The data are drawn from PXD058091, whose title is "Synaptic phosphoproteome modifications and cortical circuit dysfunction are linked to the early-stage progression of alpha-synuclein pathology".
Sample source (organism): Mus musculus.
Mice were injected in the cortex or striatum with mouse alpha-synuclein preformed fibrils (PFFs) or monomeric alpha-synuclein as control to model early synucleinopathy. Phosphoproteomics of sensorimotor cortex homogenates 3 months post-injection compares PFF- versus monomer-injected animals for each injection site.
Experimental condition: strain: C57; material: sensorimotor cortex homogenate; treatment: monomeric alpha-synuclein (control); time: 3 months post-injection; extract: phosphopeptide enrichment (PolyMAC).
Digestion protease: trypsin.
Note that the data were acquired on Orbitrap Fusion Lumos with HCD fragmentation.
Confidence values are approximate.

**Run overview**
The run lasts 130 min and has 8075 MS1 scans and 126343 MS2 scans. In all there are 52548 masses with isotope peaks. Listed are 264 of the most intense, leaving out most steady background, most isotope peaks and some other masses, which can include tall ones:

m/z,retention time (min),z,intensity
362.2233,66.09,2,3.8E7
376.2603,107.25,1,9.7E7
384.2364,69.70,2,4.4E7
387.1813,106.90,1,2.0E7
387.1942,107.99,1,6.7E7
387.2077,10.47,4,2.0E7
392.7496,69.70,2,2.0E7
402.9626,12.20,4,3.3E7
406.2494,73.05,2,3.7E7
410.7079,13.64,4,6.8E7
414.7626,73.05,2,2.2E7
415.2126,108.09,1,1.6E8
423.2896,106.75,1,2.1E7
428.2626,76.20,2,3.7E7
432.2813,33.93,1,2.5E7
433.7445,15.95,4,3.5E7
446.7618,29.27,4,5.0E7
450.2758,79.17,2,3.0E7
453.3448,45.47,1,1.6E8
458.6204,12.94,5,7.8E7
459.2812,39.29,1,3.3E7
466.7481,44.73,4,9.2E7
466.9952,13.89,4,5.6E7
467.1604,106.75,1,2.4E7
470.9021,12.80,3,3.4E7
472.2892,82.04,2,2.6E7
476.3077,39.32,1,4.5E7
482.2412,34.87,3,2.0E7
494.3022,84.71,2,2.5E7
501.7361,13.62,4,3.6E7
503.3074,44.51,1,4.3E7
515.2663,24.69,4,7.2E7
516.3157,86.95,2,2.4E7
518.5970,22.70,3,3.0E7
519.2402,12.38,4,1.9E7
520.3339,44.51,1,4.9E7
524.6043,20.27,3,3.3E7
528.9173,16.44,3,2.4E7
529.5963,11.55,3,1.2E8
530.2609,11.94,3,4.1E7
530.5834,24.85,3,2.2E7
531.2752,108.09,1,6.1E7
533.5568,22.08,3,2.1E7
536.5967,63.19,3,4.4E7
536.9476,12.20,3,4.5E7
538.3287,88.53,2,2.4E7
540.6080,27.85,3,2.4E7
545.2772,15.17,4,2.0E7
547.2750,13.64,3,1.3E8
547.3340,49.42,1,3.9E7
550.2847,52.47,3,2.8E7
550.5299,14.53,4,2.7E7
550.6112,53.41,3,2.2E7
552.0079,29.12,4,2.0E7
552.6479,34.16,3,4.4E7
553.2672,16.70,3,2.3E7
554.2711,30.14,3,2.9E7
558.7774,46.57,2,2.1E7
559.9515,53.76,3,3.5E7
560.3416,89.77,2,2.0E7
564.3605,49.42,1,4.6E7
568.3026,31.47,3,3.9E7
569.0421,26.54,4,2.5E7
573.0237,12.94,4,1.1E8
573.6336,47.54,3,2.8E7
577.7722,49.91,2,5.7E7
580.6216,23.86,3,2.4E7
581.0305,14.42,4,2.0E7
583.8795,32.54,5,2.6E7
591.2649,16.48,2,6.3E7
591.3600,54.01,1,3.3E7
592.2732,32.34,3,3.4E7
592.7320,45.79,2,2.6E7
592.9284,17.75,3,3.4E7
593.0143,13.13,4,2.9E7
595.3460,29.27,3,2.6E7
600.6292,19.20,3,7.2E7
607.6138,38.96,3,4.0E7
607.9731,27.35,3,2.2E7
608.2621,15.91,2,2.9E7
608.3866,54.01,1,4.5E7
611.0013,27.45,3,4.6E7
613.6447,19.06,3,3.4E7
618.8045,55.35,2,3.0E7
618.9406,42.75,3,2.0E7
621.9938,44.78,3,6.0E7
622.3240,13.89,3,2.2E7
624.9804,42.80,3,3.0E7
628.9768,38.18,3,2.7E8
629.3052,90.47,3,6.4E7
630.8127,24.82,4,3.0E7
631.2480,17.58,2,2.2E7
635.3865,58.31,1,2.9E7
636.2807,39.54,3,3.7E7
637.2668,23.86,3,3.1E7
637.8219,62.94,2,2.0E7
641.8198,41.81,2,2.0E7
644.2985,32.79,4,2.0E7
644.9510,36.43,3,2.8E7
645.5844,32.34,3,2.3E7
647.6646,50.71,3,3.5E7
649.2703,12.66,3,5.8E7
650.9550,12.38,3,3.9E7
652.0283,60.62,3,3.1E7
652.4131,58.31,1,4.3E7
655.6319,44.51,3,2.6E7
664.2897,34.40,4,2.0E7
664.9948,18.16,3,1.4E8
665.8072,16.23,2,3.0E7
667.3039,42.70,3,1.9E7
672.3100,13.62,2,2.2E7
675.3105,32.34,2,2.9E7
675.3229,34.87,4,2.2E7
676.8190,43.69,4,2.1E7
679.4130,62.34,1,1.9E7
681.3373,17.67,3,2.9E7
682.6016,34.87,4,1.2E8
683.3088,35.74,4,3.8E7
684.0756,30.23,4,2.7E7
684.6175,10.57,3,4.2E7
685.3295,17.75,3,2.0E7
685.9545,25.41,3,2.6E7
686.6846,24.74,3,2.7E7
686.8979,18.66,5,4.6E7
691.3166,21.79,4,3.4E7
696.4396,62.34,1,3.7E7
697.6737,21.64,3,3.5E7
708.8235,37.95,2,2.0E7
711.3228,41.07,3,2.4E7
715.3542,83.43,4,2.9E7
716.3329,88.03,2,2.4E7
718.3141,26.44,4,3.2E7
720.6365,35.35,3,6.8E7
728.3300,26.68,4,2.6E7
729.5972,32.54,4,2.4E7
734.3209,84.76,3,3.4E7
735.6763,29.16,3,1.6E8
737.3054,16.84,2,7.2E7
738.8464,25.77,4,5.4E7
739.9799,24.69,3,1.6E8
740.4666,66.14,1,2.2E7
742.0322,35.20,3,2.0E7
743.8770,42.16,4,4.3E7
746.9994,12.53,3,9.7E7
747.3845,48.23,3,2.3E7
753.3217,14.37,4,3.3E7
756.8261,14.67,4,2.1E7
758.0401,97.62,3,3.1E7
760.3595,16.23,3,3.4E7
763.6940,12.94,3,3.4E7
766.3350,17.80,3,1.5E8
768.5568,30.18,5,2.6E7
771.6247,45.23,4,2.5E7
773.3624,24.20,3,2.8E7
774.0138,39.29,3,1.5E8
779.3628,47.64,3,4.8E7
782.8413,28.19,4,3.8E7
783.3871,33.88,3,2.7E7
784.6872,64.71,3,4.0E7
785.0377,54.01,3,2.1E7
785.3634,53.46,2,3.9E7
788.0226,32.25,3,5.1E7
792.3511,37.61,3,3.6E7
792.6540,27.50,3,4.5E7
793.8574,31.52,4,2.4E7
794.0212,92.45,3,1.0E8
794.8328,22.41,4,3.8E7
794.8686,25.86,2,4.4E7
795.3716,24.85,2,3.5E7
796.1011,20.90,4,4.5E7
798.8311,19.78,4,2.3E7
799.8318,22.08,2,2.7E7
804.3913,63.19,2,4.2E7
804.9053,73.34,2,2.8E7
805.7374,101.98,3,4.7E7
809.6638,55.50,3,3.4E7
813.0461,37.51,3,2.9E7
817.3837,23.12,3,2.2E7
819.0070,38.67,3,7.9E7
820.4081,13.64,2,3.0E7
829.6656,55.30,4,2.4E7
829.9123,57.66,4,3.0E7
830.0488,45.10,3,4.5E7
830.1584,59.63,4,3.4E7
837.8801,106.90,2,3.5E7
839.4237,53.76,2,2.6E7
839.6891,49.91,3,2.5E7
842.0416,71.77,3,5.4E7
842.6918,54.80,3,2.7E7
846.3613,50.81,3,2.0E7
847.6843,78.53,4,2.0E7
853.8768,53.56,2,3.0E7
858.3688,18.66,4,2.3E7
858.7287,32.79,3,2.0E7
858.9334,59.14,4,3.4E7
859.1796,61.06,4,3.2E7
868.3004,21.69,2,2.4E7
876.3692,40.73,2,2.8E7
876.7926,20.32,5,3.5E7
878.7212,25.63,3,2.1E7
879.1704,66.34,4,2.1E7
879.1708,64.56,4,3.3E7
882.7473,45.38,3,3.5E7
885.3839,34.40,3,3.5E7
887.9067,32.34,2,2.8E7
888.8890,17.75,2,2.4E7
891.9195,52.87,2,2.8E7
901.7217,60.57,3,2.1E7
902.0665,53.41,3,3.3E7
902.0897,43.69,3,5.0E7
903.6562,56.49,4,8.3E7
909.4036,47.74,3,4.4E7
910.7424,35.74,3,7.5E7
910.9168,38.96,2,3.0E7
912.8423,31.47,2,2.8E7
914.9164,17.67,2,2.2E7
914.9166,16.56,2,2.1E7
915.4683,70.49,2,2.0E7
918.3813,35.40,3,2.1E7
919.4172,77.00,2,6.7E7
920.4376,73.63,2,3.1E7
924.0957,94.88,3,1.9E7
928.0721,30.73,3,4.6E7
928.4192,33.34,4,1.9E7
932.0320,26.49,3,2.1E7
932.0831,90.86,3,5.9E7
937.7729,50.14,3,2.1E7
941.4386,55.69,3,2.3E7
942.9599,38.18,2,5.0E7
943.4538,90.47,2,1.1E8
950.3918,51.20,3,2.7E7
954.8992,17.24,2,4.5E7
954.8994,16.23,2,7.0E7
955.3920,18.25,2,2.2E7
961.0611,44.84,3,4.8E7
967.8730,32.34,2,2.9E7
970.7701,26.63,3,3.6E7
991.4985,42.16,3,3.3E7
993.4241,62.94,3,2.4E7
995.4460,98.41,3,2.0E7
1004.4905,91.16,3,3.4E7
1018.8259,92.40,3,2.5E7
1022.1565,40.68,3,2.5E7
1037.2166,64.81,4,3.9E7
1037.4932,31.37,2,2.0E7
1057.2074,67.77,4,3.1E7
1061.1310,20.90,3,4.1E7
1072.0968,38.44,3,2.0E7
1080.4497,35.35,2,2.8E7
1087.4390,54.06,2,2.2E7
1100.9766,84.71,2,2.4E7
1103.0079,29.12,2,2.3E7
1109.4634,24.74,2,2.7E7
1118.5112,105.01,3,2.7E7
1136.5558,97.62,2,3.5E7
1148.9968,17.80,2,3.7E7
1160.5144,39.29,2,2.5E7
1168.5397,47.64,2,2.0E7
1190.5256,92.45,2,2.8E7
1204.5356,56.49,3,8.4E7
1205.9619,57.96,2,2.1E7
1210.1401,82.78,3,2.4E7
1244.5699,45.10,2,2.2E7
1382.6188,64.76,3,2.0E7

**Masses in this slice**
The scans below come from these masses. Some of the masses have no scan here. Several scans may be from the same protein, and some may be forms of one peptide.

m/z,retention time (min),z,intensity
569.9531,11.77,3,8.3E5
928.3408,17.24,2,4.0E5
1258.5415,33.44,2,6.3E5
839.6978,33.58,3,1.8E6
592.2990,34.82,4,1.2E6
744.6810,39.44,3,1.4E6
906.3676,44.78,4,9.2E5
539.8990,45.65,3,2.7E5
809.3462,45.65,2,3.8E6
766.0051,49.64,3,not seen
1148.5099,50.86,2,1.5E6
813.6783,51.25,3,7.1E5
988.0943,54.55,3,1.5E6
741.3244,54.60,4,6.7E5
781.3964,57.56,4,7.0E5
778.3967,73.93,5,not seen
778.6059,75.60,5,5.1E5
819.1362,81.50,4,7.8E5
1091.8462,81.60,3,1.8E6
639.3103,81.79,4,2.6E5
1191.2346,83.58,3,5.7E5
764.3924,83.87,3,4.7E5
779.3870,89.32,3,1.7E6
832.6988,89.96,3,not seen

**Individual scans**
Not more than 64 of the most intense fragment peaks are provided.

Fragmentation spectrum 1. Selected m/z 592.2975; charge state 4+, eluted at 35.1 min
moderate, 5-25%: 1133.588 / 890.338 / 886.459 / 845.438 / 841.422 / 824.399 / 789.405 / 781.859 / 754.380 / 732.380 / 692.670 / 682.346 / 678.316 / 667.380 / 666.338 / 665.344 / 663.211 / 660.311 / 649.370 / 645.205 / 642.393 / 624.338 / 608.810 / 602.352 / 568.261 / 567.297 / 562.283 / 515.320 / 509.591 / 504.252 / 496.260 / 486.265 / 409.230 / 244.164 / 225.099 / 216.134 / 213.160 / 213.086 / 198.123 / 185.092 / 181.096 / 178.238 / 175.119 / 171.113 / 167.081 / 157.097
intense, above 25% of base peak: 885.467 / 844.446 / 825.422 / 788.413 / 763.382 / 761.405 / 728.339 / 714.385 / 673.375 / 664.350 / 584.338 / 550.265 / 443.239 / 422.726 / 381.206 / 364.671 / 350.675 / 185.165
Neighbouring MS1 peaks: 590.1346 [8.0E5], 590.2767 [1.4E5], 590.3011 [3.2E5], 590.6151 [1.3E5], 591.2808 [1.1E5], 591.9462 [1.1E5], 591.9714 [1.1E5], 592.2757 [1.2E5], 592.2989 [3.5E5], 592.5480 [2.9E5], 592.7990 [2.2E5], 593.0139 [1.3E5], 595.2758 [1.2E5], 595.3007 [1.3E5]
Identified fragments: 157.097 -> internal SP-CO, 167.081 -> internal SP-H2O, 171.113 -> internal LG, 175.119 -> y1, 185.092 -> internal SP, 198.123 -> internal SK-H2O, 213.086 -> internal PD, 216.134 -> internal SK, 225.099 -> internal SH, 364.671 -> b6^2, 381.206 -> y7^2, 409.230 -> y3, 422.726 -> y8-H3PO4^2, 496.260 -> y4, 504.252 -> b4, 550.265 -> y5-NH3, 567.297 -> y5, 584.338 -> internal PTLGSK, 664.350 -> y6, 714.385 -> y14-H3PO4^2, 728.339 -> b6, 754.380 -> y14-H2O^2, 761.405 -> y7, 763.382 -> y14^2, 824.399 -> b7-NH3, 841.422 -> b7, 844.446 -> y8-H3PO4
Candidate peptides:
1. KYPDSHLPTLGSKT[Phospho]PPASPHR (95%)

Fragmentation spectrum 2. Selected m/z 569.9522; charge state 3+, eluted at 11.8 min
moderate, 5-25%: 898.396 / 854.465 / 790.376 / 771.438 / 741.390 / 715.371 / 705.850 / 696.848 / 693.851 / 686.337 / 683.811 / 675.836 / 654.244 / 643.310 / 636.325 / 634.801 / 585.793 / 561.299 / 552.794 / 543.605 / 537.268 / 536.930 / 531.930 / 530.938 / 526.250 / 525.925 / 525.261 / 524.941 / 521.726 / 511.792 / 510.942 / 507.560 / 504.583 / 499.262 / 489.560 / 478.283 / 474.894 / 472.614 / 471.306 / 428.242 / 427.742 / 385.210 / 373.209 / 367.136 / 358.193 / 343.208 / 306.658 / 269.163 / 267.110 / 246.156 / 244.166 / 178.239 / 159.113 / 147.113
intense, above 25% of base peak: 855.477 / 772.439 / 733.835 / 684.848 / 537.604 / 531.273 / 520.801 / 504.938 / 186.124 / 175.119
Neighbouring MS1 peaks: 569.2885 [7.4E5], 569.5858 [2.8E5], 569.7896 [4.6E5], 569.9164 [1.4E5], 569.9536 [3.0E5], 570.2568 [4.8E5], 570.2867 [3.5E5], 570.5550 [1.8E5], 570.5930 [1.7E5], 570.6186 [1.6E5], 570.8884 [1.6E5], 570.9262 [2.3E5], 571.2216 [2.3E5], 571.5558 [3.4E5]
Identified fragments: 175.119 -> y1, 186.124 -> y3^2, 489.560 -> y12^3, 525.261 -> y9^2, 684.848 -> y12-H3PO4^2, 733.835 -> y12^2, 741.390 -> y13-H3PO4^2, 790.376 -> y13^2
Candidate peptides:
1. KLVHT[Phospho]GS[Phospho]LNINVPR (85%)

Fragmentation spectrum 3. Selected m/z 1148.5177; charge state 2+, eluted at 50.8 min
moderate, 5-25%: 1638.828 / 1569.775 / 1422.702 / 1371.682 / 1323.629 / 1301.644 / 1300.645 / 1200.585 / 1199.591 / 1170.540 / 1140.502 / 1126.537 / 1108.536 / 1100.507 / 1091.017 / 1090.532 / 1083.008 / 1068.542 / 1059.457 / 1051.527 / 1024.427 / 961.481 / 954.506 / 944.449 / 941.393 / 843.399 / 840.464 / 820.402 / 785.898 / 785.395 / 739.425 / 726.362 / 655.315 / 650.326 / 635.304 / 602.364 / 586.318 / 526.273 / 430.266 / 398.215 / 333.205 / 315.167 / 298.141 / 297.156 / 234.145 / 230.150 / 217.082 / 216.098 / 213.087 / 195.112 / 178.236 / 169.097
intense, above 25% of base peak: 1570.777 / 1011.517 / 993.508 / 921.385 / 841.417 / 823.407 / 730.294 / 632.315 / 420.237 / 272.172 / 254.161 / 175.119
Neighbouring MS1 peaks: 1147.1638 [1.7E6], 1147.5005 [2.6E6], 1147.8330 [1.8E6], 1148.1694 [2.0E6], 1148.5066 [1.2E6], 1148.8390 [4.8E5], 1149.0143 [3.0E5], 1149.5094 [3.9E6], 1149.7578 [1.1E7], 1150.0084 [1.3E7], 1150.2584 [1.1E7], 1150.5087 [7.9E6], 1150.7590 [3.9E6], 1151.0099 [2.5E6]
Identified fragments: 175.119 -> y1, 216.098 -> b2, 297.156 -> b3-H2O, 298.141 -> b3-NH3, 315.167 -> b3, 602.364 -> y5, 739.425 -> y6, 785.395 -> y14^2, 785.898 -> y14^2 iso1, 840.464 -> y7, 954.506 -> y8, 1051.527 -> y9-NH3, 1068.542 -> y9, 1199.591 -> y10, 1200.585 -> y10 iso1, 1300.645 -> y11, 1301.644 -> y11 iso1, 1371.682 -> y12, 1569.775 -> y14, 1570.777 -> y14 iso1, 1638.828 -> y15-H3PO4
Candidate peptides:
1. QSVMNS[Phospho]PTATMNNTHSNILR (99%)

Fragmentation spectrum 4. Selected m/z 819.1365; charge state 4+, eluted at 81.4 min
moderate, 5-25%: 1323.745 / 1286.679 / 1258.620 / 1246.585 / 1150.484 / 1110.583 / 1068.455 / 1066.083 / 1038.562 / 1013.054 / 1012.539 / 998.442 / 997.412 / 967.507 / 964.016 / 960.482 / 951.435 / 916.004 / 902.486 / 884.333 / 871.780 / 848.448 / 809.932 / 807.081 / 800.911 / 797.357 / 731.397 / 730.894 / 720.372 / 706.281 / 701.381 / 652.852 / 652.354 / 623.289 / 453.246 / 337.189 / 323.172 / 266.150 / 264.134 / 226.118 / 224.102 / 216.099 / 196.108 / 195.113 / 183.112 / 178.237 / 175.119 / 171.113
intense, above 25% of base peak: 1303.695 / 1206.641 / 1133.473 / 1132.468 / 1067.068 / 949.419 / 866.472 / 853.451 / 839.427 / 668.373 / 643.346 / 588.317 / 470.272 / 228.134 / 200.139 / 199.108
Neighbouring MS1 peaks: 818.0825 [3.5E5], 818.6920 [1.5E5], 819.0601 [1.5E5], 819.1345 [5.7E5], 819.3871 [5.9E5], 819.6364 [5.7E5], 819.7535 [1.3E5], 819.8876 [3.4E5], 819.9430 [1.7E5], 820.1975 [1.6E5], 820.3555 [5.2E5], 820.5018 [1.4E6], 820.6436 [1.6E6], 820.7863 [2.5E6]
Identified fragments: 175.119 -> y1, 224.102 -> b3-H2O, 226.118 -> internal PGA, 266.150 -> internal PPA, 337.189 -> internal PPAA, 453.246 -> y4-NH3, 470.272 -> y4, 643.346 -> y13-H2O^2, 652.354 -> y13^2, 652.852 -> y13^2 iso1, 668.373 -> y6, 706.281 -> b7, 848.448 -> y8-H2O, 866.472 -> y8, 949.419 -> b10, 967.507 -> y9, 1038.562 -> y10, 1132.468 -> b13-H2O, 1133.473 -> b13-H2O iso1, 1150.484 -> b13, 1206.641 -> y12, 1286.679 -> y13-NH3, 1303.695 -> y13
Candidate peptides:
1. SPGAFDMSGVGGSLAESVGS[Phospho]PPPAATPTPTPPTR (40%)
2. SPGAFDMSGVGGSLAES[Phospho]VGSPPPAATPTPTPPTR (25%)
3. S[Phospho]PGAFDMSGVGGSLAESVGSPPPAATPTPTPPTR (15%)
Positional isomers that this scan does not fully resolve.

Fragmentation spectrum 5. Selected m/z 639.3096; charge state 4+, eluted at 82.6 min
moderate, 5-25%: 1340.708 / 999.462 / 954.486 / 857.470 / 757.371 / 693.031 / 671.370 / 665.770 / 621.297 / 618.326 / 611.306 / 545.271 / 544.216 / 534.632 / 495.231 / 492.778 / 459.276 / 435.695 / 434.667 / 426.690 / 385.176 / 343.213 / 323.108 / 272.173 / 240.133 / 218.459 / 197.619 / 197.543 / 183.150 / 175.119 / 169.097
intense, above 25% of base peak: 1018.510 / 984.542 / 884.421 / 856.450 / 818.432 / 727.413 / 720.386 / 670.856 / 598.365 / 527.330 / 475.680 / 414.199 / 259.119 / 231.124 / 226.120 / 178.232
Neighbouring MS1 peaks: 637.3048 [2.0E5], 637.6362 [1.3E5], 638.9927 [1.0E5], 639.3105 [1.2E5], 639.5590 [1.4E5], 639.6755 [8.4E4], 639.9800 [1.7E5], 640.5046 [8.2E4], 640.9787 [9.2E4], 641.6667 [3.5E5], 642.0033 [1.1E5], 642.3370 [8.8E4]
Identified fragments: 175.119 -> y1, 272.173 -> y2, 343.213 -> y3, 385.176 -> b6-H3PO4^2, 435.695 -> b7-H3PO4^2, 475.680 -> b7-H2O^2, 492.778 -> y9^2, 527.330 -> y5, 598.365 -> y6, 670.856 -> y12^2, 720.386 -> y13^2, 727.413 -> y7, 856.450 -> y8, 984.542 -> y9, 1340.708 -> y12
Candidate peptides:
1. RQHS[Phospho]YDTFVDLQKEEAALAPR (80%)
2. RQHSYDT[Phospho]FVDLQKEEAALAPR (15%)
Positional isomers that this scan does not fully resolve.

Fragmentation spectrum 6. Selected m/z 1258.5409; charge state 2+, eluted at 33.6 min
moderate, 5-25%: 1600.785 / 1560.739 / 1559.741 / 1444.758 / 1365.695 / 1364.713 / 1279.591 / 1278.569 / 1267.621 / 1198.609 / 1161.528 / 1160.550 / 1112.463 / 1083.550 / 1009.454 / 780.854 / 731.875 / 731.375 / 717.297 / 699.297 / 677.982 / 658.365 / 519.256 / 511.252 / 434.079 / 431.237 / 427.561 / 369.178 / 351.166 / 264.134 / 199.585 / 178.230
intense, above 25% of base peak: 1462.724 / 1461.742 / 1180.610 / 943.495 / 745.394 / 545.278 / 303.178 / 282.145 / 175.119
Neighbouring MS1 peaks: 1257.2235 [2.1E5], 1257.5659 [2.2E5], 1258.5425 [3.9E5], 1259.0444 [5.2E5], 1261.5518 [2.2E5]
Identified fragments: 175.119 -> y1, 264.134 -> internal PPS-H2O, 282.145 -> internal PPS, 303.178 -> y3, 431.237 -> y4, 511.252 -> b6-H2O, 545.278 -> y5, 658.365 -> y6, 731.375 -> y15-H3PO4^2, 731.875 -> y15-H3PO4^2 iso1, 745.394 -> y7, 943.495 -> y9, 1083.550 -> y11-H3PO4, 1180.610 -> y12-H3PO4, 1461.742 -> y15-H3PO4
Candidate peptides:
1. AAPTTSSSSS[Phospho]PPSPAS[Phospho]PTSLNQGAR (30%)
2. AAPTTS[Phospho]SSSSPPSPAS[Phospho]PTSLNQGAR (15%)
3. AAPTTSSS[Phospho]SSPPSPAS[Phospho]PTSLNQGAR (15%)
4. AAPTTSS[Phospho]SSSPPSPAS[Phospho]PTSLNQGAR (10%)
Positional isomers that this scan does not fully resolve.

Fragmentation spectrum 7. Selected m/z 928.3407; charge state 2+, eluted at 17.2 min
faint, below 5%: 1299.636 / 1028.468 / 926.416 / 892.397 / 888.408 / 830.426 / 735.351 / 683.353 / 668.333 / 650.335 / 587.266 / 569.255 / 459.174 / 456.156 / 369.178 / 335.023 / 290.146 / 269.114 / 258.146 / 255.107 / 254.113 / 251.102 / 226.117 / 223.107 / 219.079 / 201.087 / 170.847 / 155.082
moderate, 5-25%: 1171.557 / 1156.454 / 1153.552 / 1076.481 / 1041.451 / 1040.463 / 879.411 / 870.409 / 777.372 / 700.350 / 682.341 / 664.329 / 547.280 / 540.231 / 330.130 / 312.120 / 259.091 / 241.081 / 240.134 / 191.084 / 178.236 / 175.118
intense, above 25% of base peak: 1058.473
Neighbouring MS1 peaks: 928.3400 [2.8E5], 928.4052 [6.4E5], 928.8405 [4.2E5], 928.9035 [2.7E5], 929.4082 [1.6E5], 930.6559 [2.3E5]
Identified fragments: 191.084 -> a2, 219.079 -> b2, 251.102 -> y2-H2O, 269.114 -> y2, 540.231 -> y5, 668.333 -> y6, 926.416 -> y9, 1041.451 -> y10, 1156.454 -> y11
Candidate peptides:
1. SMGS[Phospho]QEDDSGNKPSSYS (80%)
2. S[Phospho]MGSQEDDSGNKPSSYS (5%)
Positional isomers that this scan does not fully resolve.

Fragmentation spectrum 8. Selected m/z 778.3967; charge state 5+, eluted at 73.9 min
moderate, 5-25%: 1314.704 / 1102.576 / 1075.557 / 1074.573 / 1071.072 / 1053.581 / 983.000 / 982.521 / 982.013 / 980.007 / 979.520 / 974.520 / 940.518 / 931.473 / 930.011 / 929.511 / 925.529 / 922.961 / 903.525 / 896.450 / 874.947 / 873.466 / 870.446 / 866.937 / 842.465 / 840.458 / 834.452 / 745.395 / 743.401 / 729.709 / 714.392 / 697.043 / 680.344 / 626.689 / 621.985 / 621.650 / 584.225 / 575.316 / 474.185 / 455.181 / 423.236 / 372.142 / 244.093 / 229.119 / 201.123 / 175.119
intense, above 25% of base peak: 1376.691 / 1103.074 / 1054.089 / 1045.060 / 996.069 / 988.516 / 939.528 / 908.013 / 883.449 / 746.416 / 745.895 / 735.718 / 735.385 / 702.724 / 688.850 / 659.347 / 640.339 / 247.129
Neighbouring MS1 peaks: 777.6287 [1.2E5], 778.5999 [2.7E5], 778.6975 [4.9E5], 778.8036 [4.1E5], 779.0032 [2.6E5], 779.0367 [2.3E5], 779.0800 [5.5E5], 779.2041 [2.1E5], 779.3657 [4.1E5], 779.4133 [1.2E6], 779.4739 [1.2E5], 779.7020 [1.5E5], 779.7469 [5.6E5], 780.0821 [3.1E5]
Identified fragments: 175.119 -> y1, 423.236 -> b9-H2O^2, 640.339 -> y6, 745.895 -> b16-H2O^2, 840.458 -> y8, 866.937 -> y16^2, 929.511 -> b19^2, 1074.573 -> y10, 1314.704 -> b14
Candidate peptides:
1. GDGLVAPRPGSVAHPPHVIPNSPPST[Phospho]PVPHSLPPSPSR (30%)
2. GDGLVAPRPGSVAHPPHVIPNSPPS[Phospho]TPVPHSLPPSPSR (15%)
3. GDGLVAPRPGSVAHPPHVIPNS[Phospho]PPSTPVPHSLPPSPSR (10%)
Positional isomers that this scan does not fully resolve.

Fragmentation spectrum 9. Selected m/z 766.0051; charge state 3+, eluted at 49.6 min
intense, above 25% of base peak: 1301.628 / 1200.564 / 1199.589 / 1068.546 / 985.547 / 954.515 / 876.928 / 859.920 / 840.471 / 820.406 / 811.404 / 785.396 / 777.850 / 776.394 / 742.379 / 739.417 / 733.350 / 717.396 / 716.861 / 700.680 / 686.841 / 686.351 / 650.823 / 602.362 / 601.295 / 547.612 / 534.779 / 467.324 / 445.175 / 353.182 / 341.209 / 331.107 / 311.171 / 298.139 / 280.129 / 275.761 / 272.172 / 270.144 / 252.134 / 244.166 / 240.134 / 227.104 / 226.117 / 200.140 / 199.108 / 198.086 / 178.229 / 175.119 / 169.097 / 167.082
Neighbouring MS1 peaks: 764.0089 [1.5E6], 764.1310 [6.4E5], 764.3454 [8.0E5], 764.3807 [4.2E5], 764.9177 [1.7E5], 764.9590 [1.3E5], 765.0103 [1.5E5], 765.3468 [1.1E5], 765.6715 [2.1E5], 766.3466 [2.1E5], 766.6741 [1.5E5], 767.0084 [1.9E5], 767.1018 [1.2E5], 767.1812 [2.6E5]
Same neutral mass as scan 3, at another charge. The peaks in common include scan 3's y1, y5, y6, y7, y8, y9, y10 and y14^2.
Identified fragments: 175.119 -> y1, 198.086 -> b2-H2O, 199.108 -> internal PT, 252.134 -> internal PTA-H2O, 270.144 -> internal PTA, 298.139 -> b3-NH3, 534.779 -> y9^2, 602.362 -> y5, 650.823 -> y11^2, 686.351 -> y12^2, 733.350 -> prec-H3PO4^3, 739.417 -> y6, 776.394 -> y14-H2O^2, 785.396 -> y14^2, 840.471 -> y7, 876.928 -> y16-H3PO4^2, 954.515 -> y8, 1068.546 -> y9, 1199.589 -> y10
Candidate peptides:
1. QSVMNS[Phospho]PTATMNNTHSNILR (90%)

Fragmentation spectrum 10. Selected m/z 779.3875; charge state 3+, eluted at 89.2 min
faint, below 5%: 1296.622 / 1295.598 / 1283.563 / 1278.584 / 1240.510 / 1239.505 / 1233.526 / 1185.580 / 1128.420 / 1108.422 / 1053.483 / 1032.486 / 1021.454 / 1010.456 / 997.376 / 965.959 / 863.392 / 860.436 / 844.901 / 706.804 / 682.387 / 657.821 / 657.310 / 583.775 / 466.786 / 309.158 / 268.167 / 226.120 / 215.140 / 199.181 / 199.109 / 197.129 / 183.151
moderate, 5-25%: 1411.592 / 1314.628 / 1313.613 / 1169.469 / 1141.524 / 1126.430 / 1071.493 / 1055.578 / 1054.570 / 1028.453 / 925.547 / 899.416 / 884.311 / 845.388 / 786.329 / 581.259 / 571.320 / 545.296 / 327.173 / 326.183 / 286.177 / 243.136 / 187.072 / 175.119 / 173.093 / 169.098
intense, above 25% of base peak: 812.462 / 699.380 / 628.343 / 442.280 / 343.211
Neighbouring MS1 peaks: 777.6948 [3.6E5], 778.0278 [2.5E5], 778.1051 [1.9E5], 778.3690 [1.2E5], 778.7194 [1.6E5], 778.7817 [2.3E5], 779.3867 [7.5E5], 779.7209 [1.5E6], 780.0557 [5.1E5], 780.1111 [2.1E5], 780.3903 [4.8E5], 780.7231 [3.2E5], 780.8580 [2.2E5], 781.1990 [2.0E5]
Identified fragments: 169.098 -> internal PA, 173.093 -> b2, 175.119 -> y1, 187.072 -> internal GE, 197.129 -> internal VP, 199.109 -> internal PT, 215.140 -> internal EL-CO, 243.136 -> internal EL, 268.167 -> b3-H2O, 286.177 -> b3, 326.183 -> y3-NH3, 343.211 -> y3, 442.280 -> y4, 571.320 -> b6, 628.343 -> y6, 699.380 -> y7, 812.462 -> y8, 925.547 -> y9, 1071.493 -> b12-H3PO4, 1169.469 -> b12, 1313.613 -> b14-H3PO4, 1411.592 -> b14
Candidate peptides:
1. TALPTSGSS[Phospho]TGELELLAGEVPAR (30%)
2. TALPTSGS[Phospho]STGELELLAGEVPAR (25%)
3. TALPTS[Phospho]GSSTGELELLAGEVPAR (20%)
4. TALPTSGSST[Phospho]GELELLAGEVPAR (15%)
Positional isomers that this scan does not fully resolve.

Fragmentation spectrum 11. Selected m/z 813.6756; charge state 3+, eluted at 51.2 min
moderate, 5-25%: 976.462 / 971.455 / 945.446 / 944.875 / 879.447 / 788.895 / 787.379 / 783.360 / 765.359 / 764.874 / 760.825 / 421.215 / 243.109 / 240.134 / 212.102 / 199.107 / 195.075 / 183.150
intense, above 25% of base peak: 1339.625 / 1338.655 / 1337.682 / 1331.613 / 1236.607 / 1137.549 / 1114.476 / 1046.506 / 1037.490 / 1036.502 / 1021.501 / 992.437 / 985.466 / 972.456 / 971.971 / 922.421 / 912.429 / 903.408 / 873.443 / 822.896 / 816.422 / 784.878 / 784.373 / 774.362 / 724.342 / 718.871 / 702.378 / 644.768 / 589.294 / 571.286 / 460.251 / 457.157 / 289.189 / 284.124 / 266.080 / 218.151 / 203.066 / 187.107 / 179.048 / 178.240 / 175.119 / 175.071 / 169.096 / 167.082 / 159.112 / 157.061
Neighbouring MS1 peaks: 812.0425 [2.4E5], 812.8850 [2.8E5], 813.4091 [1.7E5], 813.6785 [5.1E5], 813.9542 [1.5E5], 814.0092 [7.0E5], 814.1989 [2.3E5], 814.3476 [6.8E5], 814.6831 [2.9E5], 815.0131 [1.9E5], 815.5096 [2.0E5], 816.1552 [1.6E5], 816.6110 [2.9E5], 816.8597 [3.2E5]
Identified fragments: 175.071 -> a2, 203.066 -> b2, 218.151 -> y2, 243.109 -> internal GNA, 284.124 -> b3-H2O, 289.189 -> y3, 460.251 -> y5, 571.286 -> y6-H2O, 589.294 -> y6, 702.378 -> y7, 816.422 -> y8, 822.896 -> y16-H3PO4^2, 873.443 -> y9, 879.447 -> y17-H3PO4^2, 1036.502 -> y10, 1137.549 -> y11, 1236.607 -> y12, 1337.682 -> y13
Candidate peptides:
1. SDVS[Phospho]DIS[Phospho]THTVTYGNIEGNAAK (70%)
2. SDVS[Phospho]DIST[Phospho]HTVTYGNIEGNAAK (15%)
3. S[Phospho]DVSDIS[Phospho]THTVTYGNIEGNAAK (10%)
Positional isomers that this scan does not fully resolve.

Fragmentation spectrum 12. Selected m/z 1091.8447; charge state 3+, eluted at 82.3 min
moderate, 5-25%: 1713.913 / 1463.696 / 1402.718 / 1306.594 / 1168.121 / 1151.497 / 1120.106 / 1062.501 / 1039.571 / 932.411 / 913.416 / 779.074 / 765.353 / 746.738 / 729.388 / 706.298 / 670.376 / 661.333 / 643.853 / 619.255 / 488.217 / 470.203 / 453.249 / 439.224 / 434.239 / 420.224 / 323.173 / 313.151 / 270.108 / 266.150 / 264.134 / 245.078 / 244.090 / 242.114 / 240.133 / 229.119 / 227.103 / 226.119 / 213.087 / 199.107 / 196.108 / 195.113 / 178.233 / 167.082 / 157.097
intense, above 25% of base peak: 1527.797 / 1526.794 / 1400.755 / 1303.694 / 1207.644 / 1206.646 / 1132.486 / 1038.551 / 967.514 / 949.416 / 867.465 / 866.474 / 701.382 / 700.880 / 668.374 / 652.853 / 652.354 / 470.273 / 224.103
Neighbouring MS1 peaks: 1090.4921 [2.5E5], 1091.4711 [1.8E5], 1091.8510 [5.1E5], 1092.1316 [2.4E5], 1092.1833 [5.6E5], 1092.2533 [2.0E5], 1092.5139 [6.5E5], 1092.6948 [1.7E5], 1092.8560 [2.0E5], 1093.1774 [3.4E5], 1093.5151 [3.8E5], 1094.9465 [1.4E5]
Identified fragments: 157.097 -> a2, 167.082 -> b2-H2O, 195.113 -> internal PP, 199.107 -> internal TP, 224.103 -> b3-H2O, 226.119 -> internal PGA, 240.133 -> internal PAA, 242.114 -> b3, 266.150 -> internal PPA, 313.151 -> b4, 434.239 -> internal PPPAA, 453.249 -> y4-NH3, 470.273 -> y4, 488.217 -> internal PGAFD, 619.255 -> internal PGAFDM, 652.354 -> y13^2, 652.853 -> y13^2 iso1, 668.374 -> y6, 700.880 -> y14^2, 701.382 -> y14^2 iso1, 866.474 -> y8, 949.416 -> b10, 967.514 -> y9, 1038.551 -> y10, 1206.646 -> y12, 1207.644 -> y12 iso1, 1303.694 -> y13, 1400.755 -> y14, 1526.794 -> y16-H3PO4, 1527.797 -> y16-H3PO4 iso1
Candidate peptides:
1. SPGAFDMSGVGGSLAESVGS[Phospho]PPPAATPTPTPPTR (60%)
2. SPGAFDMSGVGGS[Phospho]LAESVGSPPPAATPTPTPPTR (10%)
3. SPGAFDMSGVGGSLAES[Phospho]VGSPPPAATPTPTPPTR (10%)
4. SPGAFDMS[Phospho]GVGGSLAESVGSPPPAATPTPTPPTR (5%)
Positional isomers that this scan does not fully resolve.

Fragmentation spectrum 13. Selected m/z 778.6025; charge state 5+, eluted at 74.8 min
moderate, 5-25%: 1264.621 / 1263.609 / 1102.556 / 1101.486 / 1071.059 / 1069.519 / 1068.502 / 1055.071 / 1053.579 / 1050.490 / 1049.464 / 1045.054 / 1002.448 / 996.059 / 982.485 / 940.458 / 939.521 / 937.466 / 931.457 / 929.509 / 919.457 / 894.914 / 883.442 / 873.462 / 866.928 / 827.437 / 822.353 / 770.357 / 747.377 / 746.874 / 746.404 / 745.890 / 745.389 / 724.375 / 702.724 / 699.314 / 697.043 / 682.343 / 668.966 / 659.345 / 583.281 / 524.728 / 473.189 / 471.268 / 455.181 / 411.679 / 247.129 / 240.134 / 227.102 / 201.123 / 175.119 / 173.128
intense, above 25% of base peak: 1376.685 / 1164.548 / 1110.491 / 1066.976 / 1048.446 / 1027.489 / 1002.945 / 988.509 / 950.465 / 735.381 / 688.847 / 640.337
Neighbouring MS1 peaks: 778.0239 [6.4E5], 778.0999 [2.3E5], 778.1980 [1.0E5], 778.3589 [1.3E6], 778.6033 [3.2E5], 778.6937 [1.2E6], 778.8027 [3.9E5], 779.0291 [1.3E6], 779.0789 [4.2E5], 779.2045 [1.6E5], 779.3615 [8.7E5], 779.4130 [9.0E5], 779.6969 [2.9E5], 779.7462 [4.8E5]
Identified fragments: none
Candidate peptides: no peptide assigned

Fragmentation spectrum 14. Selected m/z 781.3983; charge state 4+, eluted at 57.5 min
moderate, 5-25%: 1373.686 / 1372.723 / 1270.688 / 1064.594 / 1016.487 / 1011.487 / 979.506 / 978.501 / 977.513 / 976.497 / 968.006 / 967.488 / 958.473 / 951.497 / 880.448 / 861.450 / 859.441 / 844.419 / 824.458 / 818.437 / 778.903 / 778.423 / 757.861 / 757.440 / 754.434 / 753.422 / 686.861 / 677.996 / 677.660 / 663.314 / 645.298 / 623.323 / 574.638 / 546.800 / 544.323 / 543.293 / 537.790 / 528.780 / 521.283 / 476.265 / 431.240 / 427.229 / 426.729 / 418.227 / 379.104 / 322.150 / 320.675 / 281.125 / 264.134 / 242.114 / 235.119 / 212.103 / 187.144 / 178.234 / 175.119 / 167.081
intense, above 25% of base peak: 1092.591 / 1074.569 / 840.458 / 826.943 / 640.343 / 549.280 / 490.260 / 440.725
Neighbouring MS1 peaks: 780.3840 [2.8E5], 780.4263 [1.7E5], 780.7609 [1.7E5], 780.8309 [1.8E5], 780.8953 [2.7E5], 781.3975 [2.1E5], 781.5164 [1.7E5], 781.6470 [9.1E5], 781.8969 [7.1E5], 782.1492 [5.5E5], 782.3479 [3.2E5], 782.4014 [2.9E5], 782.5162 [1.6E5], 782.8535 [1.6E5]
Identified fragments: 175.119 -> y1, 212.103 -> internal PN, 235.119 -> internal HP, 242.114 -> b3, 320.675 -> y6^2, 322.150 -> internal PHS, 379.104 -> internal PNS[Phospho], 431.240 -> internal PPHV, 440.725 -> b9^2, 490.260 -> b10^2, 521.283 -> a6, 528.780 -> y10-H2O^2, 537.790 -> y10^2, 543.293 -> y5, 544.323 -> internal PPHVI, 546.800 -> b11^2, 549.280 -> b6, 623.323 -> y6-NH3, 640.343 -> y6, 677.660 -> y19^3, 677.996 -> y19^3 iso1, 686.861 -> b14-H3PO4^2, 753.422 -> y7, 778.423 -> y15^2, 818.437 -> y16-NH3^2, 826.943 -> y16^2, 840.458 -> y8, 861.450 -> y17-H3PO4^2, 880.448 -> b9, 977.513 -> y9, 979.506 -> b10, 1016.487 -> b20-NH3^2, 1064.594 -> a11, 1074.569 -> y10, 1092.591 -> b11, 1270.688 -> y12, 1372.723 -> b14-H3PO4, 1373.686 -> b27-H2O^2
Candidate peptides:
1. PGSVAHPPHVIPNS[Phospho]PPSTPVPHSLPPSPSR (99%)

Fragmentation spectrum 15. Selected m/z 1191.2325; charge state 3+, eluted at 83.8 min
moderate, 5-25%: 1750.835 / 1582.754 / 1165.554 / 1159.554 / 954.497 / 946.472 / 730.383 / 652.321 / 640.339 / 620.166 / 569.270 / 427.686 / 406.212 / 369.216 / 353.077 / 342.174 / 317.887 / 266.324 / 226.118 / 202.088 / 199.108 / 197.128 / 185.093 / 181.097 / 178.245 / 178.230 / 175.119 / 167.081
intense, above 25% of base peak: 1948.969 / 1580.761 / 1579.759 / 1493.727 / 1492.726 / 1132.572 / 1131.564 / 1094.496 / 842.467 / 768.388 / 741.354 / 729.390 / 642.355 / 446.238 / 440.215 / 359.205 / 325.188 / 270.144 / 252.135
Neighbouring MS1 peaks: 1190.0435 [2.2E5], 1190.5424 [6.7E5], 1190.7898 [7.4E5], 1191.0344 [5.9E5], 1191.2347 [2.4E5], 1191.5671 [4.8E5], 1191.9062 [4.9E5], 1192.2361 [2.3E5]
Identified fragments: 175.119 -> y1, 252.135 -> internal TAP-H2O, 270.144 -> internal TAP, 325.188 -> internal PVQ, 342.174 -> y3-NH3, 359.205 -> y3, 369.216 -> internal TAPV, 440.215 -> internal PVQD, 446.238 -> y4, 642.355 -> y6, 729.390 -> y7, 842.467 -> y8, 1131.564 -> y11, 1132.572 -> y11 iso1, 1492.726 -> y14, 1493.727 -> y14 iso1, 1579.759 -> y15, 1580.761 -> y15 iso1
Candidate peptides:
1. SS[Phospho]PGLYTAPVQDSLQPTAVSPTYSSDISPVSPSR (40%)
2. SSPGLYT[Phospho]APVQDSLQPTAVSPTYSSDISPVSPSR (15%)
3. SSPGLY[Phospho]TAPVQDSLQPTAVSPTYSSDISPVSPSR (15%)
4. S[Phospho]SPGLYTAPVQDSLQPTAVSPTYSSDISPVSPSR (15%)
Positional isomers that this scan does not fully resolve.

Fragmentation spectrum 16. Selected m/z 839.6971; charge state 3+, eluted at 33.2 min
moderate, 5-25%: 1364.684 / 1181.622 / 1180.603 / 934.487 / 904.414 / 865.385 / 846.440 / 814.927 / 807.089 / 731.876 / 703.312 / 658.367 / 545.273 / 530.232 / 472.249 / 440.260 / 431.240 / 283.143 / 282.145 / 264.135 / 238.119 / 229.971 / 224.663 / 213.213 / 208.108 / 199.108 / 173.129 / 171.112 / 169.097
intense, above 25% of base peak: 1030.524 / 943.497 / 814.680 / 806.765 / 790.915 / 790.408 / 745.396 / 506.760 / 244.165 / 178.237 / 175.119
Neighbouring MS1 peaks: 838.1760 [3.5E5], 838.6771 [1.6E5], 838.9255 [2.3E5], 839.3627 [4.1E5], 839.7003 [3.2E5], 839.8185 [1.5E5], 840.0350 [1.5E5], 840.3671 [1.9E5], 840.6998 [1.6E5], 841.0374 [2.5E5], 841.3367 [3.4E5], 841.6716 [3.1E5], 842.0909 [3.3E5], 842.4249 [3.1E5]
Identified fragments: 169.097 -> internal AP, 171.112 -> internal PT-CO, 175.119 -> y1, 199.108 -> internal PT, 431.240 -> y4, 472.249 -> y9^2, 506.760 -> y10-H2O^2, 545.273 -> y5, 658.367 -> y6, 703.312 -> b8, 745.396 -> y7, 846.440 -> y8, 943.497 -> y9, 1030.524 -> y10, 1180.603 -> y12-H2O, 1364.684 -> y14-H3PO4
Candidate peptides:
1. AAPTTSSSSS[Phospho]PPS[Phospho]PASPTSLNQGAR isolated at M+1 (20%)
2. AAPTTSSSSS[Phospho]PPSPAS[Phospho]PTSLNQGAR isolated at M+1 (10%)
3. AAPTTSSSS[Phospho]SPPS[Phospho]PASPTSLNQGAR isolated at M+1 (5%)
4. AAPTTS[Phospho]SSSSPPS[Phospho]PASPTSLNQGAR isolated at M+1 (5%)
Positional isomers that this scan does not fully resolve.

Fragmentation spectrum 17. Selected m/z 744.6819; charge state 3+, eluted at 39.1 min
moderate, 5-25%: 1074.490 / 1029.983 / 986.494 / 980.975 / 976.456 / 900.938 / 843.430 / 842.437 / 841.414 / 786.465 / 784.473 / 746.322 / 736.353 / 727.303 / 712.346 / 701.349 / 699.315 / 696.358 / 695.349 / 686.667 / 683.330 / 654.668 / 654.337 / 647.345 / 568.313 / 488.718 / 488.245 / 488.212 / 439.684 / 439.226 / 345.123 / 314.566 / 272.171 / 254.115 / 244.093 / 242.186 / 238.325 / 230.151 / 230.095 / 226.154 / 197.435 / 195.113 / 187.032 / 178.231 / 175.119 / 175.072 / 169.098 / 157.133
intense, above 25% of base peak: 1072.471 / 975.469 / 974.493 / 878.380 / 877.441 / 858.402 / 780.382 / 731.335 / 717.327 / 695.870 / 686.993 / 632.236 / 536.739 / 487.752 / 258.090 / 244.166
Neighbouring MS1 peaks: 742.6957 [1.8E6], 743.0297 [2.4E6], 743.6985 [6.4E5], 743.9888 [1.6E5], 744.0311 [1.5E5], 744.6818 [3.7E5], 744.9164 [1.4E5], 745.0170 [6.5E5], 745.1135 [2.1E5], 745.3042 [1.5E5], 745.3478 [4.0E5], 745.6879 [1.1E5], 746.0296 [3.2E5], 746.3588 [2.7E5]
Identified fragments: 175.072 -> b2, 226.154 -> y2-H2O, 244.166 -> y2, 254.115 -> b3-H2O, 345.123 -> internal SPC[Carbamidomethyl], 439.226 -> y9-H3PO4^2, 439.684 -> y8^2, 487.752 -> y10-H3PO4^2, 488.212 -> y9^2, 488.718 -> y9^2 iso1, 536.739 -> y10^2, 632.236 -> internal PC[Carbamidomethyl]STGE, 683.330 -> y7-H3PO4, 780.382 -> y8-H3PO4, 877.441 -> y9-H3PO4, 878.380 -> y8, 900.938 -> y17^2, 974.493 -> y10-H3PO4, 980.975 -> y18^2, 1072.471 -> y10
Candidate peptides:
1. SSPC[Carbamidomethyl]STGEILKPPPPSEGS[Phospho]PK (70%)
2. SSPC[Carbamidomethyl]STGEILKPPPPS[Phospho]EGSPK (15%)
Positional isomers that this scan does not fully resolve.

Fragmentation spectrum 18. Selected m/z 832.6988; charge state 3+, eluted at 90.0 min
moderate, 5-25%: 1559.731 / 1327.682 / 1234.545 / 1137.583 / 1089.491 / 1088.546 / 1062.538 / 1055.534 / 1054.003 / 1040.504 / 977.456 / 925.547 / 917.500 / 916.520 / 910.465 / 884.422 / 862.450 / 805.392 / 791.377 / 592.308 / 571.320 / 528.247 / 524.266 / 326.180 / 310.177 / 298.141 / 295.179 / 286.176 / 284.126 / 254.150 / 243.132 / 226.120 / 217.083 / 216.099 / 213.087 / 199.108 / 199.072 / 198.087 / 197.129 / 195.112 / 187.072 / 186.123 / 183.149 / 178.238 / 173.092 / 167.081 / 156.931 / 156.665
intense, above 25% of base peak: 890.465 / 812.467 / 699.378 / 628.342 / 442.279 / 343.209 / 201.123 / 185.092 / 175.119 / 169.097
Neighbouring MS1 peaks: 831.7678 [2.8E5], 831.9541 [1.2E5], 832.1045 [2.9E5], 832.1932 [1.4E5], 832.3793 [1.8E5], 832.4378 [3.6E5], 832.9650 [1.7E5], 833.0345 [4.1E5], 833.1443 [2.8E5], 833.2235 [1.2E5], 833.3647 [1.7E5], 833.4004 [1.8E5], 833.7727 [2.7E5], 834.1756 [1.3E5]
Identified fragments: 173.092 -> b2, 175.119 -> y1, 286.176 -> b3, 326.180 -> y3-NH3, 343.209 -> y3, 442.279 -> y4, 571.320 -> y5, 628.342 -> y6, 699.378 -> y7, 812.467 -> y8, 925.547 -> y9
Candidate peptides:
1. TALPTS[Phospho]GS[Phospho]S[Phospho]TGELELLAGEVPAR (15%)
2. TALPTSGS[Phospho]S[Phospho]T[Phospho]GELELLAGEVPAR (10%)
3. TALPT[Phospho]SGS[Phospho]S[Phospho]TGELELLAGEVPAR (10%)
4. TALPTS[Phospho]GSS[Phospho]T[Phospho]GELELLAGEVPAR (10%)
Positional isomers that this scan does not fully resolve.

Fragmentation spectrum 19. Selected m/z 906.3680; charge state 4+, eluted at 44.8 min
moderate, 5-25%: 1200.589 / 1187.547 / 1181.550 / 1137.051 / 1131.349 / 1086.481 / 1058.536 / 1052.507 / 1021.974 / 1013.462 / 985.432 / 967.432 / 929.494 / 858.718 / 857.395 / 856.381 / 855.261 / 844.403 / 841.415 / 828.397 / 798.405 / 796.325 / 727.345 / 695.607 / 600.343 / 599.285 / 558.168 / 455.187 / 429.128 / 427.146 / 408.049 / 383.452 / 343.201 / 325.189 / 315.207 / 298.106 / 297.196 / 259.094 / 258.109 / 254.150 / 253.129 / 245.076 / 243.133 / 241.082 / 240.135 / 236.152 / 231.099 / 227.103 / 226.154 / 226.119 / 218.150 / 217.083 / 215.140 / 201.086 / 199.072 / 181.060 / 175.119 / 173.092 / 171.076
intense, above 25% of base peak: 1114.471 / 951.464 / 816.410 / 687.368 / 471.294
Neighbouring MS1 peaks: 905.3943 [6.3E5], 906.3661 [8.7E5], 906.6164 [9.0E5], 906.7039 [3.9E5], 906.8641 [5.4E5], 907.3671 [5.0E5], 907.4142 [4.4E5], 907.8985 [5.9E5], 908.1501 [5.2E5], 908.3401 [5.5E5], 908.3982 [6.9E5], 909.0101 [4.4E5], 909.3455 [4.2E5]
Identified fragments: 173.092 -> a2, 201.086 -> b2, 218.150 -> y2, 236.152 -> y5^2, 254.150 -> internal PGV, 298.106 -> b3-H2O, 325.189 -> internal PGVA, 427.146 -> b4-H2O, 471.294 -> y5, 600.343 -> y6, 687.368 -> y7, 798.405 -> y8-H2O, 816.410 -> y8, 929.494 -> y9, 1013.462 -> y18-NH3^2, 1021.974 -> y18^2, 1058.536 -> y10, 1131.349 -> b10-H3PO4
Candidate peptides:
1. EADEEDS[Phospho]DEETSYPERSEQEEELESEPGVAK (35%)
2. EADEEDSDEETS[Phospho]YPERSEQEEELESEPGVAK (25%)
3. EADEEDSDEETSY[Phospho]PERSEQEEELESEPGVAK (15%)
4. EADEEDSDEET[Phospho]SYPERSEQEEELESEPGVAK (15%)
Positional isomers that this scan does not fully resolve.

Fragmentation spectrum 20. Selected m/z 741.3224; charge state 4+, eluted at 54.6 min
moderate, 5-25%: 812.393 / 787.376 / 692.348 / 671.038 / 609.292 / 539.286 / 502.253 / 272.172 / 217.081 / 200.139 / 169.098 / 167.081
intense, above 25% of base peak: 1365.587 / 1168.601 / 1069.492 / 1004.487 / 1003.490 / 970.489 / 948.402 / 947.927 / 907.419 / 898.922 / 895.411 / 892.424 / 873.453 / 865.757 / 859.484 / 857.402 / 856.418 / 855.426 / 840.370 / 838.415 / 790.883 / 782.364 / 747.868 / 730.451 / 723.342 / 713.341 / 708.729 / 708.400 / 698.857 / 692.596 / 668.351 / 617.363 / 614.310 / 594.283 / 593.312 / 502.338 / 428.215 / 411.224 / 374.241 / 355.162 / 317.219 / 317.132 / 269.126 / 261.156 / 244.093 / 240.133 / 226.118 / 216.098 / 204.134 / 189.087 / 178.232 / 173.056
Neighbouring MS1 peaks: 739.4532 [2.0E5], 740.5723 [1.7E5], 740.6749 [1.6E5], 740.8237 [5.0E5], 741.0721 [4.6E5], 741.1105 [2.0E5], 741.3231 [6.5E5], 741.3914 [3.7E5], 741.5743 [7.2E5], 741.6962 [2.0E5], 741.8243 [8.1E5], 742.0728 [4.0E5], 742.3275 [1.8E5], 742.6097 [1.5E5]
Identified fragments: 173.056 -> b2, 204.134 -> y2, 216.098 -> a3, 244.093 -> b3, 261.156 -> y3, 374.241 -> y4, 502.338 -> y5, 593.312 -> y11-H3PO4^2, 617.363 -> y6, 698.857 -> y13-H3PO4^2, 730.451 -> y7, 782.364 -> y14-H3PO4^2, 840.370 -> b9-NH3, 857.402 -> b9, 859.484 -> y8, 970.489 -> b10
Candidate peptides:
1. GDAAGDKLELSEDS[Phospho]PNS[Phospho]EQELDKIGGK (95%)
2. GDAAGDKLELS[Phospho]EDSPNS[Phospho]EQELDKIGGK (5%)
Positional isomers that this scan does not fully resolve.

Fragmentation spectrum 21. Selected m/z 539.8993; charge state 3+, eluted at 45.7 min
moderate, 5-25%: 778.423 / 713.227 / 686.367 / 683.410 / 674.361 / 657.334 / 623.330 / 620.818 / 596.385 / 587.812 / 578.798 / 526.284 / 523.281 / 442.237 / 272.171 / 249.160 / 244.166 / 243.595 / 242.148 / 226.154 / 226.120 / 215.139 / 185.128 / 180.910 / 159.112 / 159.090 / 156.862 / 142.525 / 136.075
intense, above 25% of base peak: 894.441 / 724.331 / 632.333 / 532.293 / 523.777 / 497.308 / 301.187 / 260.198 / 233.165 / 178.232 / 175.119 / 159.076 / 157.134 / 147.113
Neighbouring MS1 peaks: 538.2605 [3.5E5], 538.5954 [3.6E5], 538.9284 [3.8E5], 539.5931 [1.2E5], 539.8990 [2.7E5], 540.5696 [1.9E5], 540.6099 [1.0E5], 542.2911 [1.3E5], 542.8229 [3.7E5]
Identified fragments: 147.113 -> y1, 159.076 -> b2, 226.154 -> y2-H2O, 244.166 -> y2, 249.160 -> y5^2, 301.187 -> y3, 497.308 -> y5, 596.385 -> y6, 683.410 -> y7
Candidate peptides:
1. SAAES[Phospho]IS[Phospho]ESVPVGPK (90%)

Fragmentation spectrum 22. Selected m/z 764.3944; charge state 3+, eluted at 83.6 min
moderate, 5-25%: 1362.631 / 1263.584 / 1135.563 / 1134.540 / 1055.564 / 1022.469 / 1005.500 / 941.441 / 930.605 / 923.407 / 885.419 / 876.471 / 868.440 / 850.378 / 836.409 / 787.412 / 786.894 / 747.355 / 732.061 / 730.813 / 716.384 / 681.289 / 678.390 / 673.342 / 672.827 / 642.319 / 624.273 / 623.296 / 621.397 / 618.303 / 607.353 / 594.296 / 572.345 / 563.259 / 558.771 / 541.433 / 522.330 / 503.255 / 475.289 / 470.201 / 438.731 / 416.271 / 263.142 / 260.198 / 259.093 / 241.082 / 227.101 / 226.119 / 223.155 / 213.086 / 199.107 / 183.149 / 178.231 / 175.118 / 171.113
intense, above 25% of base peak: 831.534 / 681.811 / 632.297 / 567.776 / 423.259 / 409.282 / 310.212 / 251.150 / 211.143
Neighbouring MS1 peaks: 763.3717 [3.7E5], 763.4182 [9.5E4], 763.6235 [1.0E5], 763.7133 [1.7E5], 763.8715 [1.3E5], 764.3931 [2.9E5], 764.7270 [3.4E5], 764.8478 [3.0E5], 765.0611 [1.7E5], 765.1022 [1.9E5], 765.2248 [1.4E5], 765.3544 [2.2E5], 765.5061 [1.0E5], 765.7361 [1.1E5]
Identified fragments: 171.113 -> internal VA, 183.149 -> internal PL-CO, 211.143 -> internal PL, 223.155 -> a2, 241.082 -> internal EE-H2O, 251.150 -> b2, 259.093 -> internal EE, 260.198 -> y2, 310.212 -> internal VPL, 409.282 -> internal VPLV, 416.271 -> y7^2, 423.259 -> y3, 438.731 -> b8-H3PO4^2, 475.289 -> internal LVVY, 503.255 -> b9-H3PO4^2, 522.330 -> y4, 567.776 -> b10-H3PO4^2, 572.345 -> internal PLVVY, 607.353 -> b5, 621.397 -> y5, 632.297 -> b11-H3PO4^2, 678.390 -> b6, 681.289 -> b11^2, 730.813 -> b12^2, 786.894 -> b14-H3PO4^2, 831.534 -> y7, 876.471 -> b8-H3PO4, 885.419 -> b15^2, 930.605 -> y8, 1005.500 -> b9-H3PO4, 1134.540 -> b10-H3PO4, 1263.584 -> b11-H3PO4, 1362.631 -> b12-H3PO4
Candidate peptides:
1. HLEKVAS[Phospho]EEEEVPLVVYLK (99%)

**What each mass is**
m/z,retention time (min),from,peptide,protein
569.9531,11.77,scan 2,KLVHT[Phospho]GS[Phospho]LNINVPR,Pde4a
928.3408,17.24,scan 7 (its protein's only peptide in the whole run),SMGS[Phospho]QEDDSGNKPSSYS (site uncertain),Cops3 (rests on one peptide)
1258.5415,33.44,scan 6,AAPTTSSSSS[Phospho]PPSPAS[Phospho]PTSLNQGAR (only a guess),"Skt, if the peptide is right"
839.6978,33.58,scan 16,AAPTTSSSSS[Phospho]PPS[Phospho]PASPTSLNQGAR isolated at M+1 (only a guess),"Skt, if the peptide is right"
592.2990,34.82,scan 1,KYPDSHLPTLGSKT[Phospho]PPASPHR,Skt
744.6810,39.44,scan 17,SSPC[Carbamidomethyl]STGEILKPPPPSEGS[Phospho]PK (site uncertain),Camsap3
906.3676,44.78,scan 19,EADEEDS[Phospho]DEETSYPERSEQEEELESEPGVAK (site uncertain),Mtres1
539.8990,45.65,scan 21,SAAES[Phospho]IS[Phospho]ESVPVGPK,Usp5
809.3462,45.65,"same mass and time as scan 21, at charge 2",SAAES[Phospho]IS[Phospho]ESVPVGPK,Usp5
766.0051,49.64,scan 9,QSVMNS[Phospho]PTATMNNTHSNILR,Grin2b
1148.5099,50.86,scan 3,QSVMNS[Phospho]PTATMNNTHSNILR,Grin2b
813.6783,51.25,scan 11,SDVS[Phospho]DIS[Phospho]THTVTYGNIEGNAAK (site uncertain),Grin2b
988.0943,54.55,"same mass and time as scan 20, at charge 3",GDAAGDKLELSEDS[Phospho]PNS[Phospho]EQELDKIGGK (site uncertain),Skt
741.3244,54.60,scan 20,GDAAGDKLELSEDS[Phospho]PNS[Phospho]EQELDKIGGK (site uncertain),Skt
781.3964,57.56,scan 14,PGSVAHPPHVIPNS[Phospho]PPSTPVPHSLPPSPSR,Skt
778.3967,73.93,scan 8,GDGLVAPRPGSVAHPPHVIPNSPPST[Phospho]PVPHSLPPSPSR (only a guess),"Skt, if the peptide is right"
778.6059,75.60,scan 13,unknown,-
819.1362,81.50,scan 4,SPGAFDMSGVGGSLAESVGS[Phospho]PPPAATPTPTPPTR (site uncertain),Epn1
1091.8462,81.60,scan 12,SPGAFDMSGVGGSLAESVGS[Phospho]PPPAATPTPTPPTR (site uncertain),Epn1
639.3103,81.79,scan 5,RQHS[Phospho]YDTFVDLQKEEAALAPR (site uncertain),Grin2b
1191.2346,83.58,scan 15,SS[Phospho]PGLYTAPVQDSLQPTAVSPTYSSDISPVSPSR (site uncertain),Synpo
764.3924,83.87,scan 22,HLEKVAS[Phospho]EEEEVPLVVYLK,Synpo
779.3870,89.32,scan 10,TALPTSGSS[Phospho]TGELELLAGEVPAR (site uncertain),Epn1
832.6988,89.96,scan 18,TALPTS[Phospho]GS[Phospho]S[Phospho]TGELELLAGEVPAR (only a guess),"Epn1, if the peptide is right"

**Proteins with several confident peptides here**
- Scans 1, 14 and 20: 3 peptides of Sickle tail protein (Skt, A2AQ25). These scans cover residues 300-329, 457-477 and 1022-1048 of its 1946 residues. Scans 6, 8 and 16 may belong here too.
- Scans 3, 5, 9 and 11: 3 peptides of Glutamate receptor ionotropic, NMDA 2B (Grin2b, Q01097). These scans cover residues 881-900, 1058-1079 and 1300-1320 of its 1482 residues.
- Scans 4, 10 and 12: 2 peptides of Epsin-1 (Epn1, Q80VP1). These scans cover residues 411-467 of its 575 residues. Scan 18 may belong here too.
- Scans 15 and 22: 2 peptides of Synaptopodin (Synpo, Q8CC35). These scans cover residues 252-270 and 863-896 of its 929 residues.